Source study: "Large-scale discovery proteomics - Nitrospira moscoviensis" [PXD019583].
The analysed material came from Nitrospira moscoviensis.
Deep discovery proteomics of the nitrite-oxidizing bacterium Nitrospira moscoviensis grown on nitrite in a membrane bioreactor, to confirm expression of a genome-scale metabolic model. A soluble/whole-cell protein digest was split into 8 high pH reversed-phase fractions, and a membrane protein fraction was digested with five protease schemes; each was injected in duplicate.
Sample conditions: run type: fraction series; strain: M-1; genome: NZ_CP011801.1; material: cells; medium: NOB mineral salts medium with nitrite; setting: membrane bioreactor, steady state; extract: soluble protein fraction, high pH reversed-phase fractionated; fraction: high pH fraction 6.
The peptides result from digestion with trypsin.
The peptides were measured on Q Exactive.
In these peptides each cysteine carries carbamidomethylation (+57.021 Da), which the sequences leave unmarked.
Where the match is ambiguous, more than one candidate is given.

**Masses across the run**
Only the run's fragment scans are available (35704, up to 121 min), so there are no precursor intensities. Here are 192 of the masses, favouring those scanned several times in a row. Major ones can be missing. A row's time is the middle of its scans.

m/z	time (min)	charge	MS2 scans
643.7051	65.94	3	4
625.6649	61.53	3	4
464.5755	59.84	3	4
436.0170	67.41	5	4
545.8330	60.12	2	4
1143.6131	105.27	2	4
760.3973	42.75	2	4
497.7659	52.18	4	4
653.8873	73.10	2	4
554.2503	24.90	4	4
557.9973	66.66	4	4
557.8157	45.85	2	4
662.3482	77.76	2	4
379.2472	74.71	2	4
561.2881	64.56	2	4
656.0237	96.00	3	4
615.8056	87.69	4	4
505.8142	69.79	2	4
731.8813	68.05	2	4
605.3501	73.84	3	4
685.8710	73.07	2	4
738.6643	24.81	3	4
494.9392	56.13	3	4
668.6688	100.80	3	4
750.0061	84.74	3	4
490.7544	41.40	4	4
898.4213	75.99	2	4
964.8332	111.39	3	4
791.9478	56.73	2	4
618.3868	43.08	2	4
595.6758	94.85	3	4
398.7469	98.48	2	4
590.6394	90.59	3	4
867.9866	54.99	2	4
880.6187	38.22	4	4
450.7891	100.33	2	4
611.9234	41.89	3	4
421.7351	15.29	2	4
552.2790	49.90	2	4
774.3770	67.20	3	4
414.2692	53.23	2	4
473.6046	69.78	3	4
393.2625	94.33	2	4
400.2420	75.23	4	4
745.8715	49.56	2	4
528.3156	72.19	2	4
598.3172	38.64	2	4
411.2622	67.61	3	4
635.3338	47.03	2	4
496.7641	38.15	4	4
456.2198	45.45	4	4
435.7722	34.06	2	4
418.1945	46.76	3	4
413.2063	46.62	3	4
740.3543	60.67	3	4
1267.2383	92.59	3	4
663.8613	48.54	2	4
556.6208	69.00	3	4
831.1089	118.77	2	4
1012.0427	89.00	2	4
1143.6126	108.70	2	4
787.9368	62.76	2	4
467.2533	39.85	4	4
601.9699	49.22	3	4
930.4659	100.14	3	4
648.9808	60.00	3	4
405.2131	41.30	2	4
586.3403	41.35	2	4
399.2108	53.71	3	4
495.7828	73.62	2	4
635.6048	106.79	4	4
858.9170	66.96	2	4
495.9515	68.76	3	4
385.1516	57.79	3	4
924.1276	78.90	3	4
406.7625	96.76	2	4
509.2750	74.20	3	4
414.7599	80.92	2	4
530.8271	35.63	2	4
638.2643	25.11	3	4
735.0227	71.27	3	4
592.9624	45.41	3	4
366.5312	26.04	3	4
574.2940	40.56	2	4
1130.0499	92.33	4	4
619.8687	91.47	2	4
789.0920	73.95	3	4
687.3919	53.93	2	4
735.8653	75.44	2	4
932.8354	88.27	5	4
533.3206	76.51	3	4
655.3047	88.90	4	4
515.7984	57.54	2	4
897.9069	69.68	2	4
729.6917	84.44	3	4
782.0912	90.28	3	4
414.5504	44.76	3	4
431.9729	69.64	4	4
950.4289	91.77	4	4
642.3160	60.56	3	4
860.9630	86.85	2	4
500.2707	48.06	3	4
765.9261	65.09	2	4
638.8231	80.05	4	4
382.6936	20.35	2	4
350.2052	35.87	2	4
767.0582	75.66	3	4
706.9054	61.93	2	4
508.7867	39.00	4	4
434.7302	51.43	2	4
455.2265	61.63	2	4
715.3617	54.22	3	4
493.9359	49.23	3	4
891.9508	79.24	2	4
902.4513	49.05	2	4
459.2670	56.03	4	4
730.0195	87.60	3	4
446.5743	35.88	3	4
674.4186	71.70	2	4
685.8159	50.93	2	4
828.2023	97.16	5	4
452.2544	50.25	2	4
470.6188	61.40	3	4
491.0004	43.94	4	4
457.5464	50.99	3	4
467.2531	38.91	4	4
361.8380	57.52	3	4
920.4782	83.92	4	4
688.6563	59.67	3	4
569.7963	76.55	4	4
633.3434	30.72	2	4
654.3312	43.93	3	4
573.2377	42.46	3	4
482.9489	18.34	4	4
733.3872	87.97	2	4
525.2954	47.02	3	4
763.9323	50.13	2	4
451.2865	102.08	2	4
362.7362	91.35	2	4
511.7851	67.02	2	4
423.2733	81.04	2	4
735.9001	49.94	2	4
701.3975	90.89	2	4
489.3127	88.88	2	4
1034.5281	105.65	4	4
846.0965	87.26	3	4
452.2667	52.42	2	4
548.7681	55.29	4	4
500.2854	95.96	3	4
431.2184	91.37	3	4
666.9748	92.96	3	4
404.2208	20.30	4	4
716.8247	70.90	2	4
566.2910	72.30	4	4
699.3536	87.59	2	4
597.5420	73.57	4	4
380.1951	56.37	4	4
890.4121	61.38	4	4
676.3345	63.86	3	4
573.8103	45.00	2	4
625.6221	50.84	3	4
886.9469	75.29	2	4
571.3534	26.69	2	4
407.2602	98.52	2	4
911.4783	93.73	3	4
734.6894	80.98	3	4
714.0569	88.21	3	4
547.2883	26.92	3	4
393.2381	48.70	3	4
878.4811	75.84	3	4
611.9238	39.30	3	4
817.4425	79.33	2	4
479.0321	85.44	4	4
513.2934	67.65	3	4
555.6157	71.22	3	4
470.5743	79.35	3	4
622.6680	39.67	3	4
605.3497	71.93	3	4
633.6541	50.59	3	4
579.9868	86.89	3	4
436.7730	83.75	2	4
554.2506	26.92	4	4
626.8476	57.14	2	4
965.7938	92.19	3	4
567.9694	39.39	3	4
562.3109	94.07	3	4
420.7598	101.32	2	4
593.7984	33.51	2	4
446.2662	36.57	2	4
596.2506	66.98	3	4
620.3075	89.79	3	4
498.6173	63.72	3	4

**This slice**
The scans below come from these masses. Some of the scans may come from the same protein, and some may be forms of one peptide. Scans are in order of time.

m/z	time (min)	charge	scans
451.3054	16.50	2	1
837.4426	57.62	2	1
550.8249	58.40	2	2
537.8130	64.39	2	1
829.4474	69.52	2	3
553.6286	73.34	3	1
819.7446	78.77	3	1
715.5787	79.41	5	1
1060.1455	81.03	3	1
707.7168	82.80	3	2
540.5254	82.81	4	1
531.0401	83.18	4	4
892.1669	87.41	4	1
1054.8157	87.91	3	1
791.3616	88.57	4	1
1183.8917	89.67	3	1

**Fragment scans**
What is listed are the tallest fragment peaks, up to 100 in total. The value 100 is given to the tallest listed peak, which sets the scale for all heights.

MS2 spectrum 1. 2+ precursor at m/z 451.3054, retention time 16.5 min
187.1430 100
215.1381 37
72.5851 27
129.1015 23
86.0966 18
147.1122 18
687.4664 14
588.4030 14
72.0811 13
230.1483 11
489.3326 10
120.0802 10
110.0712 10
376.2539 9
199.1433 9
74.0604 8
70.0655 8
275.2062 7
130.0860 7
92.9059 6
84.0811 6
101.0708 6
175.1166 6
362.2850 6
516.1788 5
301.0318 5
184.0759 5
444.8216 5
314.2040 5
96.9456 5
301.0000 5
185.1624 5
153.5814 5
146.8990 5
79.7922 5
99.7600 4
Annotation: 187.1430 is a2; 215.1381 is b2; 129.1015 is y1-H2O; 86.0966 is imm L/I; 147.1122 is y1; 687.4664 is y6; 588.4030 is y5; 72.0811 is imm V; 230.1483 is int TK; 489.3326 is y4; 376.2539 is y3; 199.1433 is int VV; 74.0604 is a1; 275.2062 is y2; 130.0860 is y1-NH3; 84.0811 is imm K-NH3; 314.2040 is b3
Match: TLVVLTKK
Match confidence: high
Source protein: DUF3209 domain-containing protein (NITMOv2_1591, A0A0K2GAP3)

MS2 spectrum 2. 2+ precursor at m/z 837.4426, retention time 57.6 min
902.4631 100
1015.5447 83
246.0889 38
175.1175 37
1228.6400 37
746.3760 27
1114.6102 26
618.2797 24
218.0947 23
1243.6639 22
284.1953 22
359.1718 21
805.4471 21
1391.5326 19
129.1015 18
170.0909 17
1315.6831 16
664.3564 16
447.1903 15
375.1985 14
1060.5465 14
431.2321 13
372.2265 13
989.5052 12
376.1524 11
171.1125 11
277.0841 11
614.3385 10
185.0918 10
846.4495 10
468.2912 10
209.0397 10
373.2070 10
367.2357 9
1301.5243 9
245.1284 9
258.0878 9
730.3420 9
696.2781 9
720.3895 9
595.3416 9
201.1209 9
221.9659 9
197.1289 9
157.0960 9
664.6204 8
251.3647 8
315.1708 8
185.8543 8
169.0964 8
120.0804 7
Annotation: 902.4631 is y8; 1015.5447 is y9; 175.1175 is y1; 746.3760 is y6; 1114.6102 is y10; 618.2797 is y5; 1243.6639 is y11; 284.1953 is b3; 805.4471 is precursor-CH4SO^2; 129.1015 is int GV-CO; 447.1903 is int GLM(+15.99)E; 375.1985 is y3; 431.2321 is b4; 376.1524 is int M(+15.99)EV; 171.1125 is b2; 277.0841 is int M(+15.99)E; 595.3416 is b6-CH4SO; 157.0960 is int GV
Match: LGLM(+15.99)EVLGVKNEAER
Match confidence: high
Source protein: DUF3209 domain-containing protein (NITMOv2_1591, A0A0K2GAP3)

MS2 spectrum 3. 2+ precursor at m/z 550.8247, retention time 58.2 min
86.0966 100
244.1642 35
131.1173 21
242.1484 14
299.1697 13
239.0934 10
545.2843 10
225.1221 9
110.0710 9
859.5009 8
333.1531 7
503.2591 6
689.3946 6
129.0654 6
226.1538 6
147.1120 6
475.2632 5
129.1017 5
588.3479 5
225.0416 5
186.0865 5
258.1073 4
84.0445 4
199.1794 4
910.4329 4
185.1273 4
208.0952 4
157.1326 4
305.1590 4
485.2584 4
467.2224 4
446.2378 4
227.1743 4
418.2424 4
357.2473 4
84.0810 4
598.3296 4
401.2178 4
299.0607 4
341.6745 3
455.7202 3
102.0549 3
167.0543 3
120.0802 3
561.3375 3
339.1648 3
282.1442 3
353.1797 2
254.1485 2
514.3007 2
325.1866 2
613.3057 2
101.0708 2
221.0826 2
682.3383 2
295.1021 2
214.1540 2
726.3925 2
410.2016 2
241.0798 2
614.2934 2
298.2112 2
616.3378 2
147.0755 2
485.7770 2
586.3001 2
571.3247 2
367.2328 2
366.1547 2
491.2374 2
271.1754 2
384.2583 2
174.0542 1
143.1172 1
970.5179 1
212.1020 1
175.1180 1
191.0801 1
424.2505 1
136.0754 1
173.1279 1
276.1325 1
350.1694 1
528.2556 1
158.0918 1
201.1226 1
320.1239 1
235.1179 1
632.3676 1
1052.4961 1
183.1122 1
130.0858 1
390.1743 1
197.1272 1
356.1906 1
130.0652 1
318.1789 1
Annotation: 86.0966 is imm L/I; 244.1642 is y2; 242.1484 is b2; 299.1697 is b3; 225.1221 is b2-NH3; 859.5009 is y9; 333.1531 is int GAGF; 689.3946 is y7; 129.0654 is int GA; 226.1538 is y2-H2O; 147.1120 is y1; 129.1017 is y1-H2O; 186.0865 is int QG; 84.0445 is imm Q-NH3; 357.2473 is y3; 84.0810 is imm K-NH3; 120.0802 is imm F; 561.3375 is y5; 282.1442 is b3-NH3; 101.0708 is imm Q; 214.1540 is a2; 726.3925 is b8-H2O; 271.1754 is a3; 276.1325 is int AGF; 158.0918 is int QG-CO; 632.3676 is y6; 130.0858 is y1-NH3; 356.1906 is int QGIG; 318.1789 is int GFI
Match: IQGIGAGFIPK
Match confidence: high
Source protein: cysteine synthase (cysK, A0A0K2GDY0)

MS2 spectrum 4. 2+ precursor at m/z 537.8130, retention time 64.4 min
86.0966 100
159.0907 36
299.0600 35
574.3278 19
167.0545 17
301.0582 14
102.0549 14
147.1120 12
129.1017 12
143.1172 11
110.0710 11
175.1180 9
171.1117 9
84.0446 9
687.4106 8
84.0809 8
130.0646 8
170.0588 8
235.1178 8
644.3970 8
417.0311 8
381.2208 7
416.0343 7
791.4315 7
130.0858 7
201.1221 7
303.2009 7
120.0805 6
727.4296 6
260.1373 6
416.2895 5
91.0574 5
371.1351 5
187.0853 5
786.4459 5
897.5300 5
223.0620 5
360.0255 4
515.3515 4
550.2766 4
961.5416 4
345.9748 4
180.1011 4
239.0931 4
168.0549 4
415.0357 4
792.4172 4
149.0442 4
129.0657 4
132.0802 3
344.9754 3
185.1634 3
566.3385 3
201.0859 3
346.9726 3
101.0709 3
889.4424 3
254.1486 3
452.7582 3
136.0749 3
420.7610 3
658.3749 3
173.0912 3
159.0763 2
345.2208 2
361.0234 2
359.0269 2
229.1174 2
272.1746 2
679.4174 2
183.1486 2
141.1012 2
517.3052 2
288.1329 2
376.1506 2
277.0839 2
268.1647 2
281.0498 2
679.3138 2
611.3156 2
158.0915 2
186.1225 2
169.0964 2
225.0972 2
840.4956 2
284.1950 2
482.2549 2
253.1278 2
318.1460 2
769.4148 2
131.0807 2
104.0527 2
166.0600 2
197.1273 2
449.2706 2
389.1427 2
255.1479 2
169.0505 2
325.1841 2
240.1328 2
Compared with scan 2, the neutral mass is about 599.26 Da lighter. Shared peaks include that scan's b2 and b3. Moved by the same mass: scan 2's y6 to 147.1120 (y1 here), y8 to 303.2009 (y3 here), y9 to 416.2895 (y4 here), y10 to 515.3515 (y5 here), y11 to 644.3970 (y6 here).
Annotation: 86.0966 is imm L/I; 102.0549 is imm E; 147.1120 is y1; 129.1017 is y1-H2O; 143.1172 is a2; 171.1117 is b2; 84.0446 is imm E-H2O; 84.0809 is imm K-NH3; 644.3970 is y6; 791.4315 is y7; 130.0858 is y1-NH3; 303.2009 is y3; 727.4296 is y7-CH4SO; 416.2895 is y4; 897.5300 is y9-CH4SO; 515.3515 is y5; 961.5416 is y9; 452.7582 is y8^2; 420.7610 is y8-CH4SO^2; 376.1506 is int M(+15.99)EV; 284.1950 is b3; 318.1460 is int GLM(+15.99); 104.0527 is imm M
Match: LGLM(+15.99)EVLGVK
Match confidence: high
Source protein: DUF3209 domain-containing protein (NITMOv2_1591, A0A0K2GAP3)

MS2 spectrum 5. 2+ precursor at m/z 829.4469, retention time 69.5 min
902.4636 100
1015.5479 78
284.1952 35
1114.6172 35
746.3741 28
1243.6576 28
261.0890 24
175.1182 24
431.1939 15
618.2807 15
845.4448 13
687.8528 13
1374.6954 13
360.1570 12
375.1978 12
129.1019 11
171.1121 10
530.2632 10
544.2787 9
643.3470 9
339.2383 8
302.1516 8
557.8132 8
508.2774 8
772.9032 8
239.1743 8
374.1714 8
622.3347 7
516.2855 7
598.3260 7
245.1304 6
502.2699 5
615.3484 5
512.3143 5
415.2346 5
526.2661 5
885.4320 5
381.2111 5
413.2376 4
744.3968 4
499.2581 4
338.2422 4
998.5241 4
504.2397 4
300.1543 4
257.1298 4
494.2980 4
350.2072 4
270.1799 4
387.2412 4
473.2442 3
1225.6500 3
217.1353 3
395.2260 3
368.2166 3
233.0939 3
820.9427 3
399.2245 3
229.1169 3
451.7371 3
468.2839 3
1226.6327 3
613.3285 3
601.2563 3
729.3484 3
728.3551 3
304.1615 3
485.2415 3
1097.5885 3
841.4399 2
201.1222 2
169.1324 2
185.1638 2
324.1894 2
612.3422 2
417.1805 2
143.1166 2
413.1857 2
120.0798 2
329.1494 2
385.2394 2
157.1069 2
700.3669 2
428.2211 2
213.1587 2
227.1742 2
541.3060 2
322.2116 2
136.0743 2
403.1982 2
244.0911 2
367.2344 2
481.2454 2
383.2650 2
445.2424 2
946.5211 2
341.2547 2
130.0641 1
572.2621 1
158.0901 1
Against scan 2, the neutral mass is about 15.99 Da lighter. The peaks in common include that scan's y1, y3, y5, y6, y8, y9, y10 and y11. Moved by the same mass: that scan's b4 to 415.2346.
Annotation: 902.4636 is y8; 1015.5479 is y9; 284.1952 is b3; 1114.6172 is y10; 746.3741 is y6; 1243.6576 is y11; 261.0890 is int ME; 175.1182 is y1; 431.1939 is int GLME; 618.2807 is y5; 845.4448 is y7; 687.8528 is y12^2; 1374.6954 is y12; 360.1570 is int MEV; 375.1978 is y3; 171.1121 is b2; 544.2787 is b5; 643.3470 is b6; 302.1516 is int GLM; 557.8132 is y10^2; 508.2774 is y9^2; 772.9032 is y14^2; 374.1714 is int LME; 622.3347 is y11^2; 516.2855 is a5; 245.1304 is int LM; 615.3484 is a6; 415.2346 is b4; 526.2661 is b5-H2O; 885.4320 is y8-NH3; 744.3968 is y13^2; 998.5241 is y9-NH3; 504.2397 is y4; 270.1799 is int VLG; 387.2412 is a4; 473.2442 is int LMEV; 1225.6500 is y11-H2O; 217.1353 is int LM-CO; 233.0939 is int ME-CO; 820.9427 is precursor-NH3^2; 399.2245 is int EVLG; 229.1169 is int EV; 451.7371 is y8^2; 1226.6327 is y11-NH3; 613.3285 is y11-H2O^2; 601.2563 is y5-NH3; 729.3484 is y6-NH3; 304.1615 is y2; 1097.5885 is y10-NH3; 201.1222 is int EV-CO; 185.1638 is int VL-CO; 143.1166 is a2; 157.1069 is y1-H2O; 213.1587 is int VL; 244.0911 is int NE; 158.0901 is y1-NH3
Match: LGLMEVLGVKNEAER
Match confidence: high
Source protein: DUF3209 domain-containing protein (NITMOv2_1591, A0A0K2GAP3)

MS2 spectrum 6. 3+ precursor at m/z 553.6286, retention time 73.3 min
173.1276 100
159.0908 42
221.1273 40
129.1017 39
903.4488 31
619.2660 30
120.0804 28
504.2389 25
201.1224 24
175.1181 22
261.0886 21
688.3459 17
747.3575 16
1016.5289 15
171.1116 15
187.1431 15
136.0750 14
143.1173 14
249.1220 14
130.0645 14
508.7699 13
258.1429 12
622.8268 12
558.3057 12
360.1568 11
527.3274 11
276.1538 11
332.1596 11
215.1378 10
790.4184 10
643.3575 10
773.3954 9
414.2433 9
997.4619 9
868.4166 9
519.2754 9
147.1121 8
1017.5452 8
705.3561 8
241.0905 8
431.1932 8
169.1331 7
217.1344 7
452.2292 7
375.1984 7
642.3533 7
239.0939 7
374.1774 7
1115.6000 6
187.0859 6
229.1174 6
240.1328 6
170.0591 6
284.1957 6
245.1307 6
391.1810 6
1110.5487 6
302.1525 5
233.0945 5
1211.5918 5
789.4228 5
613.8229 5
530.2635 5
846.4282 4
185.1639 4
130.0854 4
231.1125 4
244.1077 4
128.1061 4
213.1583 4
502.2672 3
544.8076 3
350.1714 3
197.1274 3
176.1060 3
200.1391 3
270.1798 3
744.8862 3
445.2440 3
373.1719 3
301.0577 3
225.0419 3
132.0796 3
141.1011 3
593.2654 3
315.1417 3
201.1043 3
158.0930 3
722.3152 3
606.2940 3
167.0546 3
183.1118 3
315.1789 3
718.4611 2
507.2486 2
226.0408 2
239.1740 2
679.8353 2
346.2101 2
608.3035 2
Compared with scan 5, the neutral mass is about 0.98 Da heavier. The peaks in common include scan 5's b2, b3, y1, y3 and y4. Moved by the same mass, divided by the ion's charge: scan 5's y5 to 619.2660, y6 to 747.3575, y7 to 846.4282, y8 to 903.4488, y8^2 to 452.2292.
Annotation: 903.4488 is y8; 619.2660 is y5; 504.2389 is y4; 175.1181 is y1; 688.3459 is y12^2; 747.3575 is y6; 1016.5289 is y9; 171.1116 is b2; 143.1173 is a2; 508.7699 is y9^2; 622.8268 is y11^2; 558.3057 is y10^2; 360.1568 is int MEV; 773.3954 is y14^2; 431.1932 is int GLME; 452.2292 is y8^2; 375.1984 is y3; 1115.6000 is y10; 284.1957 is b3; 302.1525 is int GLM; 613.8229 is y11-H2O^2; 846.4282 is y7; 244.1077 is y4-NH3^2; 270.1798 is int VLG; 744.8862 is y13^2; 373.1719 is int KN(+0.98)E; 158.0930 is y1-NH3; 679.8353 is y12-NH3^2
Match: LGLMEVLGVKN(+0.98)EAER
Match confidence: high
Source protein: DUF3209 domain-containing protein (NITMOv2_1591, A0A0K2GAP3)

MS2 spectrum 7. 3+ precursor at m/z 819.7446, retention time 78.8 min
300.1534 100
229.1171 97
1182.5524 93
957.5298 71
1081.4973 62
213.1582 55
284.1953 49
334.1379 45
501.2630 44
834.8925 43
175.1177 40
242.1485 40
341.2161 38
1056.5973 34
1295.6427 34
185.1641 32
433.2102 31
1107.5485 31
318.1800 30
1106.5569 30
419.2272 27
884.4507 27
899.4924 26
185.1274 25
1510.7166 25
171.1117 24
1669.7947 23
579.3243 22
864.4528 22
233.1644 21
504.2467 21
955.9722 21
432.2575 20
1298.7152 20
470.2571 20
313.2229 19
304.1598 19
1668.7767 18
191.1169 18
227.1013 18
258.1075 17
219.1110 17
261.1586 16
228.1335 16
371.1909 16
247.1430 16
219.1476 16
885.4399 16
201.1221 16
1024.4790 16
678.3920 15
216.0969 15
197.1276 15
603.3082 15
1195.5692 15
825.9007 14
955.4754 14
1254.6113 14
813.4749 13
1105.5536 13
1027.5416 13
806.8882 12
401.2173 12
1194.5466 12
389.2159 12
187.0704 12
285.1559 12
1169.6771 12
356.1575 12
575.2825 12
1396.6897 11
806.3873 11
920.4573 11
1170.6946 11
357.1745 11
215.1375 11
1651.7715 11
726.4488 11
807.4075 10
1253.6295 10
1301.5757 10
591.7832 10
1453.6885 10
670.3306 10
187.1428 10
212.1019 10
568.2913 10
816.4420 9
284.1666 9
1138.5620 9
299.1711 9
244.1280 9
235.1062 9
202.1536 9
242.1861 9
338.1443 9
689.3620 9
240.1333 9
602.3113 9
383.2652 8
Annotation: 300.1534 is b3; 229.1171 is b2; 1182.5524 is y10; 1081.4973 is y9; 334.1379 is int DAF; 834.8925 is y16^2; 175.1177 is y1; 242.1485 is int VAA; 341.2161 is int VAAV; 1295.6427 is y11; 318.1800 is int AFV; 884.4507 is y17^2; 1510.7166 is y14; 579.3243 is y4; 864.4528 is y7; 955.9722 is y19^2 13C; 432.2575 is y3; 304.1598 is y2; 1668.7767 is y16; 228.1335 is int AVG; 201.1221 is a2; 1024.4790 is y8; 678.3920 is y5; 216.0969 is int GTG; 825.9007 is y16-H2O^2; 955.4754 is y19^2; 1105.5536 is y22-NH3^2; 806.8882 is y15^2 13C; 389.2159 is int AFVA; 1396.6897 is y12; 806.3873 is y15^2; 1651.7715 is y16-NH3; 591.7832 is y10^2; 1453.6885 is y13; 299.1711 is int AAVG
Match: IDAFVAAVGTGGTITGCGEVFKER at M+2
Match confidence: high
Source protein: cysteine synthase (cysK, A0A0K2GDY0)

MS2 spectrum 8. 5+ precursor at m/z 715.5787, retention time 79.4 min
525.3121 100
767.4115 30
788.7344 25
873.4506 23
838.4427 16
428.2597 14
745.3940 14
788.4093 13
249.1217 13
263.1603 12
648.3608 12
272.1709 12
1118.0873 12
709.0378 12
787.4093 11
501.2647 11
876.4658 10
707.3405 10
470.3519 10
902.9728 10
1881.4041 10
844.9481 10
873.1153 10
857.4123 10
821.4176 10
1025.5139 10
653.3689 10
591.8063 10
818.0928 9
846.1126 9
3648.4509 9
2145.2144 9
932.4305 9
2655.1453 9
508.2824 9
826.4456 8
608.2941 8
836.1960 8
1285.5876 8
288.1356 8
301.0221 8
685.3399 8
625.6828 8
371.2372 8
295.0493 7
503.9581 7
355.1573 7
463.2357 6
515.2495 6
Annotation: 525.3121 is y5; 767.4115 is y7; 838.4427 is y8; 428.2597 is y4; 745.3940 is b20^3; 788.4093 is b21^3; 263.1603 is y5^2; 821.4176 is y8-NH3; 1025.5139 is b18^2; 653.3689 is y6; 508.2824 is y5-NH3; 371.2372 is y3
Match: LGLM(+15.99)EVLGVKNEAERQHELAELGTVANQPGPVR at M+3
Match confidence: fairly high
Source protein: DUF3209 domain-containing protein (NITMOv2_1591, A0A0K2GAP3)

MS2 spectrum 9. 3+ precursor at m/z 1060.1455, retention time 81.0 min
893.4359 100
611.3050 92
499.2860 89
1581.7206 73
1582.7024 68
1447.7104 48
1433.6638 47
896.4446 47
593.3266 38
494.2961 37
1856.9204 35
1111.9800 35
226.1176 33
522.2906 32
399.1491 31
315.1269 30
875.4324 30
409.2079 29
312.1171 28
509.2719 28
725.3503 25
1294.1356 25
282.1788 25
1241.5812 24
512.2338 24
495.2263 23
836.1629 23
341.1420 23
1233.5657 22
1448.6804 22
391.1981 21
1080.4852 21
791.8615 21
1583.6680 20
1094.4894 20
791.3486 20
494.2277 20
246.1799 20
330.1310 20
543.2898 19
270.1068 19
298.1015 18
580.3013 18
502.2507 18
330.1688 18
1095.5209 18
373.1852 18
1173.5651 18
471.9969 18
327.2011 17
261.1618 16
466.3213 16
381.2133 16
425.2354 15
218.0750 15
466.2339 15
Annotation: 893.4359 is y8; 611.3050 is y5; 1581.7206 is y14; 1433.6638 is b13-NH3; 1111.9800 is y19^2; 399.1491 is b4-H2O; 312.1171 is b3-H2O; 725.3503 is y6; 1241.5812 is y11; 512.2338 is b5-H2O; 495.2263 is int PSYF; 341.1420 is int PDQ; 330.1310 is b3
Match: EAESILAQNPSYFM(+15.99)PDQFSNPANPAMHR
Match confidence: fairly high
Source protein: cysteine synthase (cysK, A0A0K2GDY0)

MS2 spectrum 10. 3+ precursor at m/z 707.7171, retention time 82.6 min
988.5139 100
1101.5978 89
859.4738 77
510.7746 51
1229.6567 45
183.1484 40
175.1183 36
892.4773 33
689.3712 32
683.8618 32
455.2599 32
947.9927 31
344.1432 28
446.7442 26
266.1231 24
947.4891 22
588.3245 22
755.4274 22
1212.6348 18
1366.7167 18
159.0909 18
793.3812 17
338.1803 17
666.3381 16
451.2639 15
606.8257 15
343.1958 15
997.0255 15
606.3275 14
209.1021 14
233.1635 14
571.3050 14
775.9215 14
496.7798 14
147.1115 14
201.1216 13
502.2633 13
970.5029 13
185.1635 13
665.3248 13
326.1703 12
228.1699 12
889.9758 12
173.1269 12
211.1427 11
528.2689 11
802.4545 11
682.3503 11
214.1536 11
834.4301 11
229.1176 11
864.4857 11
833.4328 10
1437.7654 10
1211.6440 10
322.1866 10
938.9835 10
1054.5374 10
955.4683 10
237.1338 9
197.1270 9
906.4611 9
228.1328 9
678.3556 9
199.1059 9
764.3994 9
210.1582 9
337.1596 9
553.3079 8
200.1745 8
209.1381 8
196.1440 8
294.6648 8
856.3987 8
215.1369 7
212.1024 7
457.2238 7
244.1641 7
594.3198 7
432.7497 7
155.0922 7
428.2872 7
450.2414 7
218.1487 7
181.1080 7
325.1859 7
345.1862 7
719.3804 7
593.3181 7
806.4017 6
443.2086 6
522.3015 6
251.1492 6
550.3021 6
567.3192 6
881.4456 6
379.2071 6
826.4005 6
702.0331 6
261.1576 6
Annotation: 988.5139 is y8; 1101.5978 is y9; 859.4738 is y7; 510.7746 is b9^2; 1229.6567 is y10; 175.1183 is y1; 892.4773 is b8; 689.3712 is y5; 683.8618 is y11^2; 947.9927 is y16^2 13C; 344.1432 is int DLD; 446.7442 is b8^2; 266.1231 is int HQ; 947.4891 is y16^2; 588.3245 is y4; 755.4274 is b7; 1212.6348 is y10-NH3; 1366.7167 is y11; 338.1803 is y2; 451.2639 is y3; 606.8257 is y10-H2O^2 13C; 343.1958 is b3; 997.0255 is y17^2; 606.3275 is y10-H2O^2; 209.1021 is int AH; 571.3050 is b5; 775.9215 is y13^2; 201.1216 is int DL-CO; 502.2633 is b9-NH3^2; 970.5029 is y8-H2O; 326.1703 is b3-NH3; 228.1699 is b2; 889.9758 is y15^2; 211.1427 is b2-NH3; 802.4545 is y6; 229.1176 is int DL; 864.4857 is a8; 833.4328 is y14^2; 1211.6440 is y10-H2O; 322.1866 is int LAH; 938.9835 is y16-NH3^2; 197.1270 is int LT-H2O; 210.1582 is b2-H2O; 337.1596 is int AHQ; 200.1745 is a2; 294.6648 is y4^2; 215.1369 is int LT; 457.2238 is int DLDL; 450.2414 is int LAHQ; 181.1080 is int AH-CO; 325.1859 is b3-H2O; 345.1862 is y5^2; 719.3804 is y12^2; 443.2086 is int VDLD; 251.1492 is int HL; 567.3192 is b10^2; 379.2071 is int HQI
Match: KVDLDLAHQIEGLTHLYR
Match confidence: high
Source protein: DUF3209 domain-containing protein (NITMOv2_1591, A0A0K2GAP3)

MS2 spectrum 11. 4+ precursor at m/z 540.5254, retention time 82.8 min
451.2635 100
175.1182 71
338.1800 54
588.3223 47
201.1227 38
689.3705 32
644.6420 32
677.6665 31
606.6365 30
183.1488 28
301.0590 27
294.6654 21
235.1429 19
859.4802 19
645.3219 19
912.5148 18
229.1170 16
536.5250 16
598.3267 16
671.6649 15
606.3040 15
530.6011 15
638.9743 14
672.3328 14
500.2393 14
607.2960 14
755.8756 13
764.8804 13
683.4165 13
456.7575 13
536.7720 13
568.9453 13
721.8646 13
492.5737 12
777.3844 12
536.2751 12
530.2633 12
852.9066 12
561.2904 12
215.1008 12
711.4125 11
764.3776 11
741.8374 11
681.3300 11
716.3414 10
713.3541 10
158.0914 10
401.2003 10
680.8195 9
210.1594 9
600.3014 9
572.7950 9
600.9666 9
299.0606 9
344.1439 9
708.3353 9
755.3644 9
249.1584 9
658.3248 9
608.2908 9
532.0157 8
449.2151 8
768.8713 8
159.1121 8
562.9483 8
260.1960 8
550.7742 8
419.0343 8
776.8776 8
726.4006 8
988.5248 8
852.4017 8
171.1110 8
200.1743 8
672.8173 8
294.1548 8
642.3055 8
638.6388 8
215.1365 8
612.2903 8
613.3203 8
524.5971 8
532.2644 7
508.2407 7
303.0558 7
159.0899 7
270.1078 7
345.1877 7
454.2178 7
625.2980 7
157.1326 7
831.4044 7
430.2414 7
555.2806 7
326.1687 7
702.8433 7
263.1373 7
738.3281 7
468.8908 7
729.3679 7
Annotation: no ion series assigned
Match: no reliable match

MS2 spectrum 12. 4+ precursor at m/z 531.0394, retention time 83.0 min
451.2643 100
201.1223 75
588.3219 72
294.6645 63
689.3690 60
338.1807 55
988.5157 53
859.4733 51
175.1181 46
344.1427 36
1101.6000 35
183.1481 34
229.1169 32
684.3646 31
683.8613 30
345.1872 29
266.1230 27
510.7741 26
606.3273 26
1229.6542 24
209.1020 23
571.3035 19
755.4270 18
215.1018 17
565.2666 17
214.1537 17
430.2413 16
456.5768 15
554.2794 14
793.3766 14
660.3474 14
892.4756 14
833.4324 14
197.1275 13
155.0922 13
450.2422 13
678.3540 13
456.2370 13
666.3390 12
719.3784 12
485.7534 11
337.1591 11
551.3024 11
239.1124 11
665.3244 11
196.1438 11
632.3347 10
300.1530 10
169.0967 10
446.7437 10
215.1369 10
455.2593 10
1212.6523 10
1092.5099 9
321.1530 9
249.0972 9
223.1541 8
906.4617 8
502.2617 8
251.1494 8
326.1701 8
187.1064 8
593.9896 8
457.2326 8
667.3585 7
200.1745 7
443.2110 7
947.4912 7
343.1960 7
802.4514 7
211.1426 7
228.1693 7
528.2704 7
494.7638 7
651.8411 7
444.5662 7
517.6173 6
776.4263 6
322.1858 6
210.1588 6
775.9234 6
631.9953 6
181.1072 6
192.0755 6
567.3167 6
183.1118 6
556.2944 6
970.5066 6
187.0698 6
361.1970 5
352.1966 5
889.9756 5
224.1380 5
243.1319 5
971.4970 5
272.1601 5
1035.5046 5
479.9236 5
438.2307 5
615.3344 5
Same neutral mass as scan 10, in a different charge state and at about the same time. Recurring here: scan 10's y9, y10, y11^2, y12^2, y13^2, y14^2, y15^2 and y16^2.
Annotation: 451.2643 is y3; 201.1223 is int DL-CO; 588.3219 is y4; 294.6645 is y4^2; 689.3690 is y5; 338.1807 is y2; 988.5157 is y8; 859.4733 is y7; 175.1181 is y1; 344.1427 is int DLD; 1101.6000 is y9; 229.1169 is int DL; 684.3646 is y11^2 13C; 683.8613 is y11^2; 345.1872 is y5^2; 266.1230 is int HQ; 510.7741 is b9^2; 606.3273 is y10-H2O^2; 1229.6542 is y10; 209.1020 is int AH; 571.3035 is b5; 755.4270 is b7; 215.1018 is int VD; 430.2413 is y7^2; 554.2794 is b5-NH3; 660.3474 is b12^2; 892.4756 is b8; 833.4324 is y14^2; 197.1275 is int LT-H2O; 450.2422 is int LAHQ; 719.3784 is y12^2; 485.7534 is y8-H2O^2; 337.1591 is int AHQ; 551.3024 is y9^2; 239.1124 is int TH; 632.3347 is y16^3 13C; 300.1530 is int DLA; 446.7437 is b8^2; 215.1369 is int LT; 321.1530 is y2-NH3; 223.1541 is int HL-CO; 502.2617 is b9-NH3^2; 251.1494 is int HL; 326.1701 is b3-NH3; 187.1064 is int VD-CO; 667.3585 is b6-NH3; 200.1745 is a2; 443.2110 is int VDLD; 947.4912 is y16^2; 343.1960 is b3; 802.4514 is y6; 211.1426 is b2-NH3; 228.1693 is b2; 494.7638 is y8^2; 517.6173 is y13^3; 776.4263 is y13^2 13C; 322.1858 is int LAH; 210.1588 is b2-H2O; 775.9234 is y13^2; 631.9953 is y16^3; 181.1072 is int AH-CO; 567.3167 is b10^2; 970.5066 is y8-H2O; 187.0698 is int EG; 352.1966 is int LTH; 889.9756 is y15^2; 243.1319 is int IE; 971.4970 is y8-NH3; 272.1601 is int GLT; 479.9236 is y12^3; 438.2307 is b8-NH3^2; 615.3344 is y10^2
Match: KVDLDLAHQIEGLTHLYR
Match confidence: high
Source protein: DUF3209 domain-containing protein (NITMOv2_1591, A0A0K2GAP3)

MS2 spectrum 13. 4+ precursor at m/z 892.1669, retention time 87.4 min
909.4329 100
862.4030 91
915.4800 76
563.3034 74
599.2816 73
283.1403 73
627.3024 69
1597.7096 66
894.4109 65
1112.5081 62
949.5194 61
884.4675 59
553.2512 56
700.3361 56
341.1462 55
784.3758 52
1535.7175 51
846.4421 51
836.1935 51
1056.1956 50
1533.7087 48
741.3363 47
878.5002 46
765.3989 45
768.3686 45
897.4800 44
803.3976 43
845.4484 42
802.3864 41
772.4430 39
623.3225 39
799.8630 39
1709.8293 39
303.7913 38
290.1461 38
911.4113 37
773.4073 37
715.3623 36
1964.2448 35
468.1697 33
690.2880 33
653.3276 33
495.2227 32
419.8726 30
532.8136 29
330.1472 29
Annotation: 909.4329 is y8; 915.4800 is b9; 563.3034 is y5-CH4SO; 283.1403 is int NPA; 627.3024 is y5; 1597.7096 is y14; 341.1462 is int QN(+0.98)P; 784.3758 is b8-H2O; 1533.7087 is y14-CH4SO; 741.3363 is y6; 897.4800 is b9-H2O; 802.3864 is b8; 715.3623 is b7; 495.2227 is int PSYF; 419.8726 is y11^3
Match: GSIKEAESILAQN(+0.98)PSYFMPDQFSNPANPAM(+15.99)HR at M+1
Match confidence: very low
Alternatives: GSIKEAESILAQNPSYFMPDQFSNPANPAM(+15.99)HR at M+2 (very low); GSIKEAESILAQNPSYFMPDQFSN(+0.98)PANPAM(+15.99)HR at M+1 (very low); GSIKEAESILAQ(+0.98)NPSYFMPDQFSNPANPAM(+15.99)HR at M+1 (very low)
Deamidation and a 13C precursor both add about 1 Da.
Source protein: cysteine synthase (cysK, A0A0K2GDY0)

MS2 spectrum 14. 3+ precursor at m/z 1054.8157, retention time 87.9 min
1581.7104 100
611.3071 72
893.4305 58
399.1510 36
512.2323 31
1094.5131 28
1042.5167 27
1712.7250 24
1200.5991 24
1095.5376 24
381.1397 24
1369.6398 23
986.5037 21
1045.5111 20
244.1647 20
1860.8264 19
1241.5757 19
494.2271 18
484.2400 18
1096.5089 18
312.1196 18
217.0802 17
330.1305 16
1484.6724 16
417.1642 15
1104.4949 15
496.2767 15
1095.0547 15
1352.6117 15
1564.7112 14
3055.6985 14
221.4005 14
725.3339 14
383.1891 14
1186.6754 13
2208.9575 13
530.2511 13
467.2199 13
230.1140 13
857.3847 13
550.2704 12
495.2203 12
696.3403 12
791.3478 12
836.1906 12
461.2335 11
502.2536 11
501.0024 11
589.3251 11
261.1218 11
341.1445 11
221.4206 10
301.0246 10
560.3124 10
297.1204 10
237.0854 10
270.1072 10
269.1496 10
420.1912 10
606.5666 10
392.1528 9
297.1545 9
Compared with scan 9, the neutral mass is about 15.99 Da lighter. The peaks in common include scan 9's b3, y5, y8 and y11.
Annotation: 1581.7104 is b14; 611.3071 is y5; 893.4305 is y8; 399.1510 is b4-H2O; 512.2323 is b5-H2O; 1094.5131 is y10; 1369.6398 is y12; 1241.5757 is y11; 312.1196 is b3-H2O; 217.0802 is int ES; 330.1305 is b3; 1484.6724 is y13; 417.1642 is b4; 1352.6117 is y12-NH3; 1564.7112 is b14-NH3; 530.2511 is b5; 495.2203 is int PSYF; 502.2536 is a5; 341.1445 is int PDQ
Match: EAESILAQNPSYFMPDQFSNPANPAMHR
Match confidence: fairly high
Source protein: cysteine synthase (cysK, A0A0K2GDY0)

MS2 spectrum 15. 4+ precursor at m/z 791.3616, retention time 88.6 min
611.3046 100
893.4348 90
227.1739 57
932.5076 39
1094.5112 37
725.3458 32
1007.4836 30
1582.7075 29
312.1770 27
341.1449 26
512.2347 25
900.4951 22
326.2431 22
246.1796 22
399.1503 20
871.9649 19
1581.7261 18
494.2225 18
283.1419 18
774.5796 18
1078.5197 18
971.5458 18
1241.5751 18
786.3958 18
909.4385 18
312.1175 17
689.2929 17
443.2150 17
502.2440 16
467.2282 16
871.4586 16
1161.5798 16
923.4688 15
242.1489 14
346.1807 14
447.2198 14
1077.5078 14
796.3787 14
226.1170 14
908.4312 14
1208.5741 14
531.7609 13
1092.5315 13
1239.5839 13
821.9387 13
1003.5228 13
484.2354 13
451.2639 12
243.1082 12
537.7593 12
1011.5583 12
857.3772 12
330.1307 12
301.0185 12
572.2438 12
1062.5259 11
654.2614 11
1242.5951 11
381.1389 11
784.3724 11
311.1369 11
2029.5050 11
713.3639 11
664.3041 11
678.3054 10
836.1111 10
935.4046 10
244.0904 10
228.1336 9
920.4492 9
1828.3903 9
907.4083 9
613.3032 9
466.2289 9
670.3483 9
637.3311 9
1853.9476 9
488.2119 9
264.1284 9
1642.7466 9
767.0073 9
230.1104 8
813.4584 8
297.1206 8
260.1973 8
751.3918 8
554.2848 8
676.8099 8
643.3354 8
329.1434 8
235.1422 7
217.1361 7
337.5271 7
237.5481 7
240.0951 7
The same neutral mass as scan 14, in a different charge state. Recurring here: scan 14's b3, b14, y5, y8, y10 and y11.
Annotation: 611.3046 is y5; 893.4348 is y8; 1094.5112 is y10; 725.3458 is y6; 1007.4836 is y9; 312.1770 is y2; 341.1449 is int PDQ; 512.2347 is b5-H2O; 399.1503 is b4-H2O; 1581.7261 is b14; 1241.5751 is y11; 312.1175 is b3-H2O; 443.2150 is y3; 447.2198 is y8^2; 796.3787 is y7; 330.1307 is b3; 488.2119 is int PDQF; 676.8099 is y12-NH3^2; 643.3354 is b6
Match: EAESILAQNPSYFMPDQFSNPANPAMHR
Match confidence: fairly high
Source protein: cysteine synthase (cysK, A0A0K2GDY0)

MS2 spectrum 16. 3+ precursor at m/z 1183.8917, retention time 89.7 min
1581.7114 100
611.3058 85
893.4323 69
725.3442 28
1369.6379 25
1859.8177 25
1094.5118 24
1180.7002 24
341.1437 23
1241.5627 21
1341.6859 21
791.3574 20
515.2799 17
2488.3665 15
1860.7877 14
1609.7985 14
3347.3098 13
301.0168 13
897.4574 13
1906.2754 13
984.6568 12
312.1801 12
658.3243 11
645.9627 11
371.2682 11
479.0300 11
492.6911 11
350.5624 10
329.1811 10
Annotation: 1581.7114 is y14; 611.3058 is y5; 893.4323 is y8; 725.3442 is y6; 1369.6379 is y12; 1859.8177 is y16; 1094.5118 is y10; 341.1437 is int PDQ; 1241.5627 is y11; 1341.6859 is b13; 791.3574 is y14^2; 515.2799 is b5; 897.4574 is b9-H2O; 312.1801 is y2; 329.1811 is int KEA
Match: GSIKEAESILAQNPSYFMPDQFSNPANPAMHR at M+2
Match confidence: fairly high
Source protein: cysteine synthase (cysK, A0A0K2GDY0)

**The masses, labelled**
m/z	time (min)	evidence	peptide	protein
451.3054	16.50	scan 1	TLVVLTKK	DUF3209 domain-containing protein (A0A0K2GAP3)
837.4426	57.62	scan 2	LGLM(+15.99)EVLGVKNEAER	DUF3209 domain-containing protein (A0A0K2GAP3)
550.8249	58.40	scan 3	IQGIGAGFIPK	cysK
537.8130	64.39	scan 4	LGLM(+15.99)EVLGVK	DUF3209 domain-containing protein (A0A0K2GAP3)
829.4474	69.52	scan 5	LGLMEVLGVKNEAER	DUF3209 domain-containing protein (A0A0K2GAP3)
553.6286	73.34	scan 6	LGLMEVLGVKN(+0.98)EAER	DUF3209 domain-containing protein (A0A0K2GAP3)
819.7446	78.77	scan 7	IDAFVAAVGTGGTITGCGEVFKER at M+2	cysK
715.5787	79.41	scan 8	LGLM(+15.99)EVLGVKNEAERQHELAELGTVANQPGPVR at M+3	DUF3209 domain-containing protein (A0A0K2GAP3)
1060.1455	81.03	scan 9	EAESILAQNPSYFM(+15.99)PDQFSNPANPAMHR	cysK
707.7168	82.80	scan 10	KVDLDLAHQIEGLTHLYR	DUF3209 domain-containing protein (A0A0K2GAP3)
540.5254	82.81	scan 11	unlabelled	-
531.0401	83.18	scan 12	KVDLDLAHQIEGLTHLYR	DUF3209 domain-containing protein (A0A0K2GAP3)
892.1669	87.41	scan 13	GSIKEAESILAQN(+0.98)PSYFMPDQFSNPANPAM(+15.99)HR at M+1 (uncertain)	cysK
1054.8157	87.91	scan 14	EAESILAQNPSYFMPDQFSNPANPAMHR	cysK
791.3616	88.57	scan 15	EAESILAQNPSYFMPDQFSNPANPAMHR	cysK
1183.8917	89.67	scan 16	GSIKEAESILAQNPSYFMPDQFSNPANPAMHR at M+2	cysK

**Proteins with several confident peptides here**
- Scans 1, 2, 4, 5, 6, 8, 10 and 12: 5 peptides of DUF3209 domain-containing protein (NITMOv2_1591, A0A0K2GAP3). These scans cover residues 11-43 and 84-108 of its 124 residues.
- Scans 3, 7, 9, 13, 14, 15 and 16: 4 peptides of cysteine synthase (cysK, A0A0K2GDY0). These scans cover residues 126-157, 172-195 and 222-232 of its 309 residues.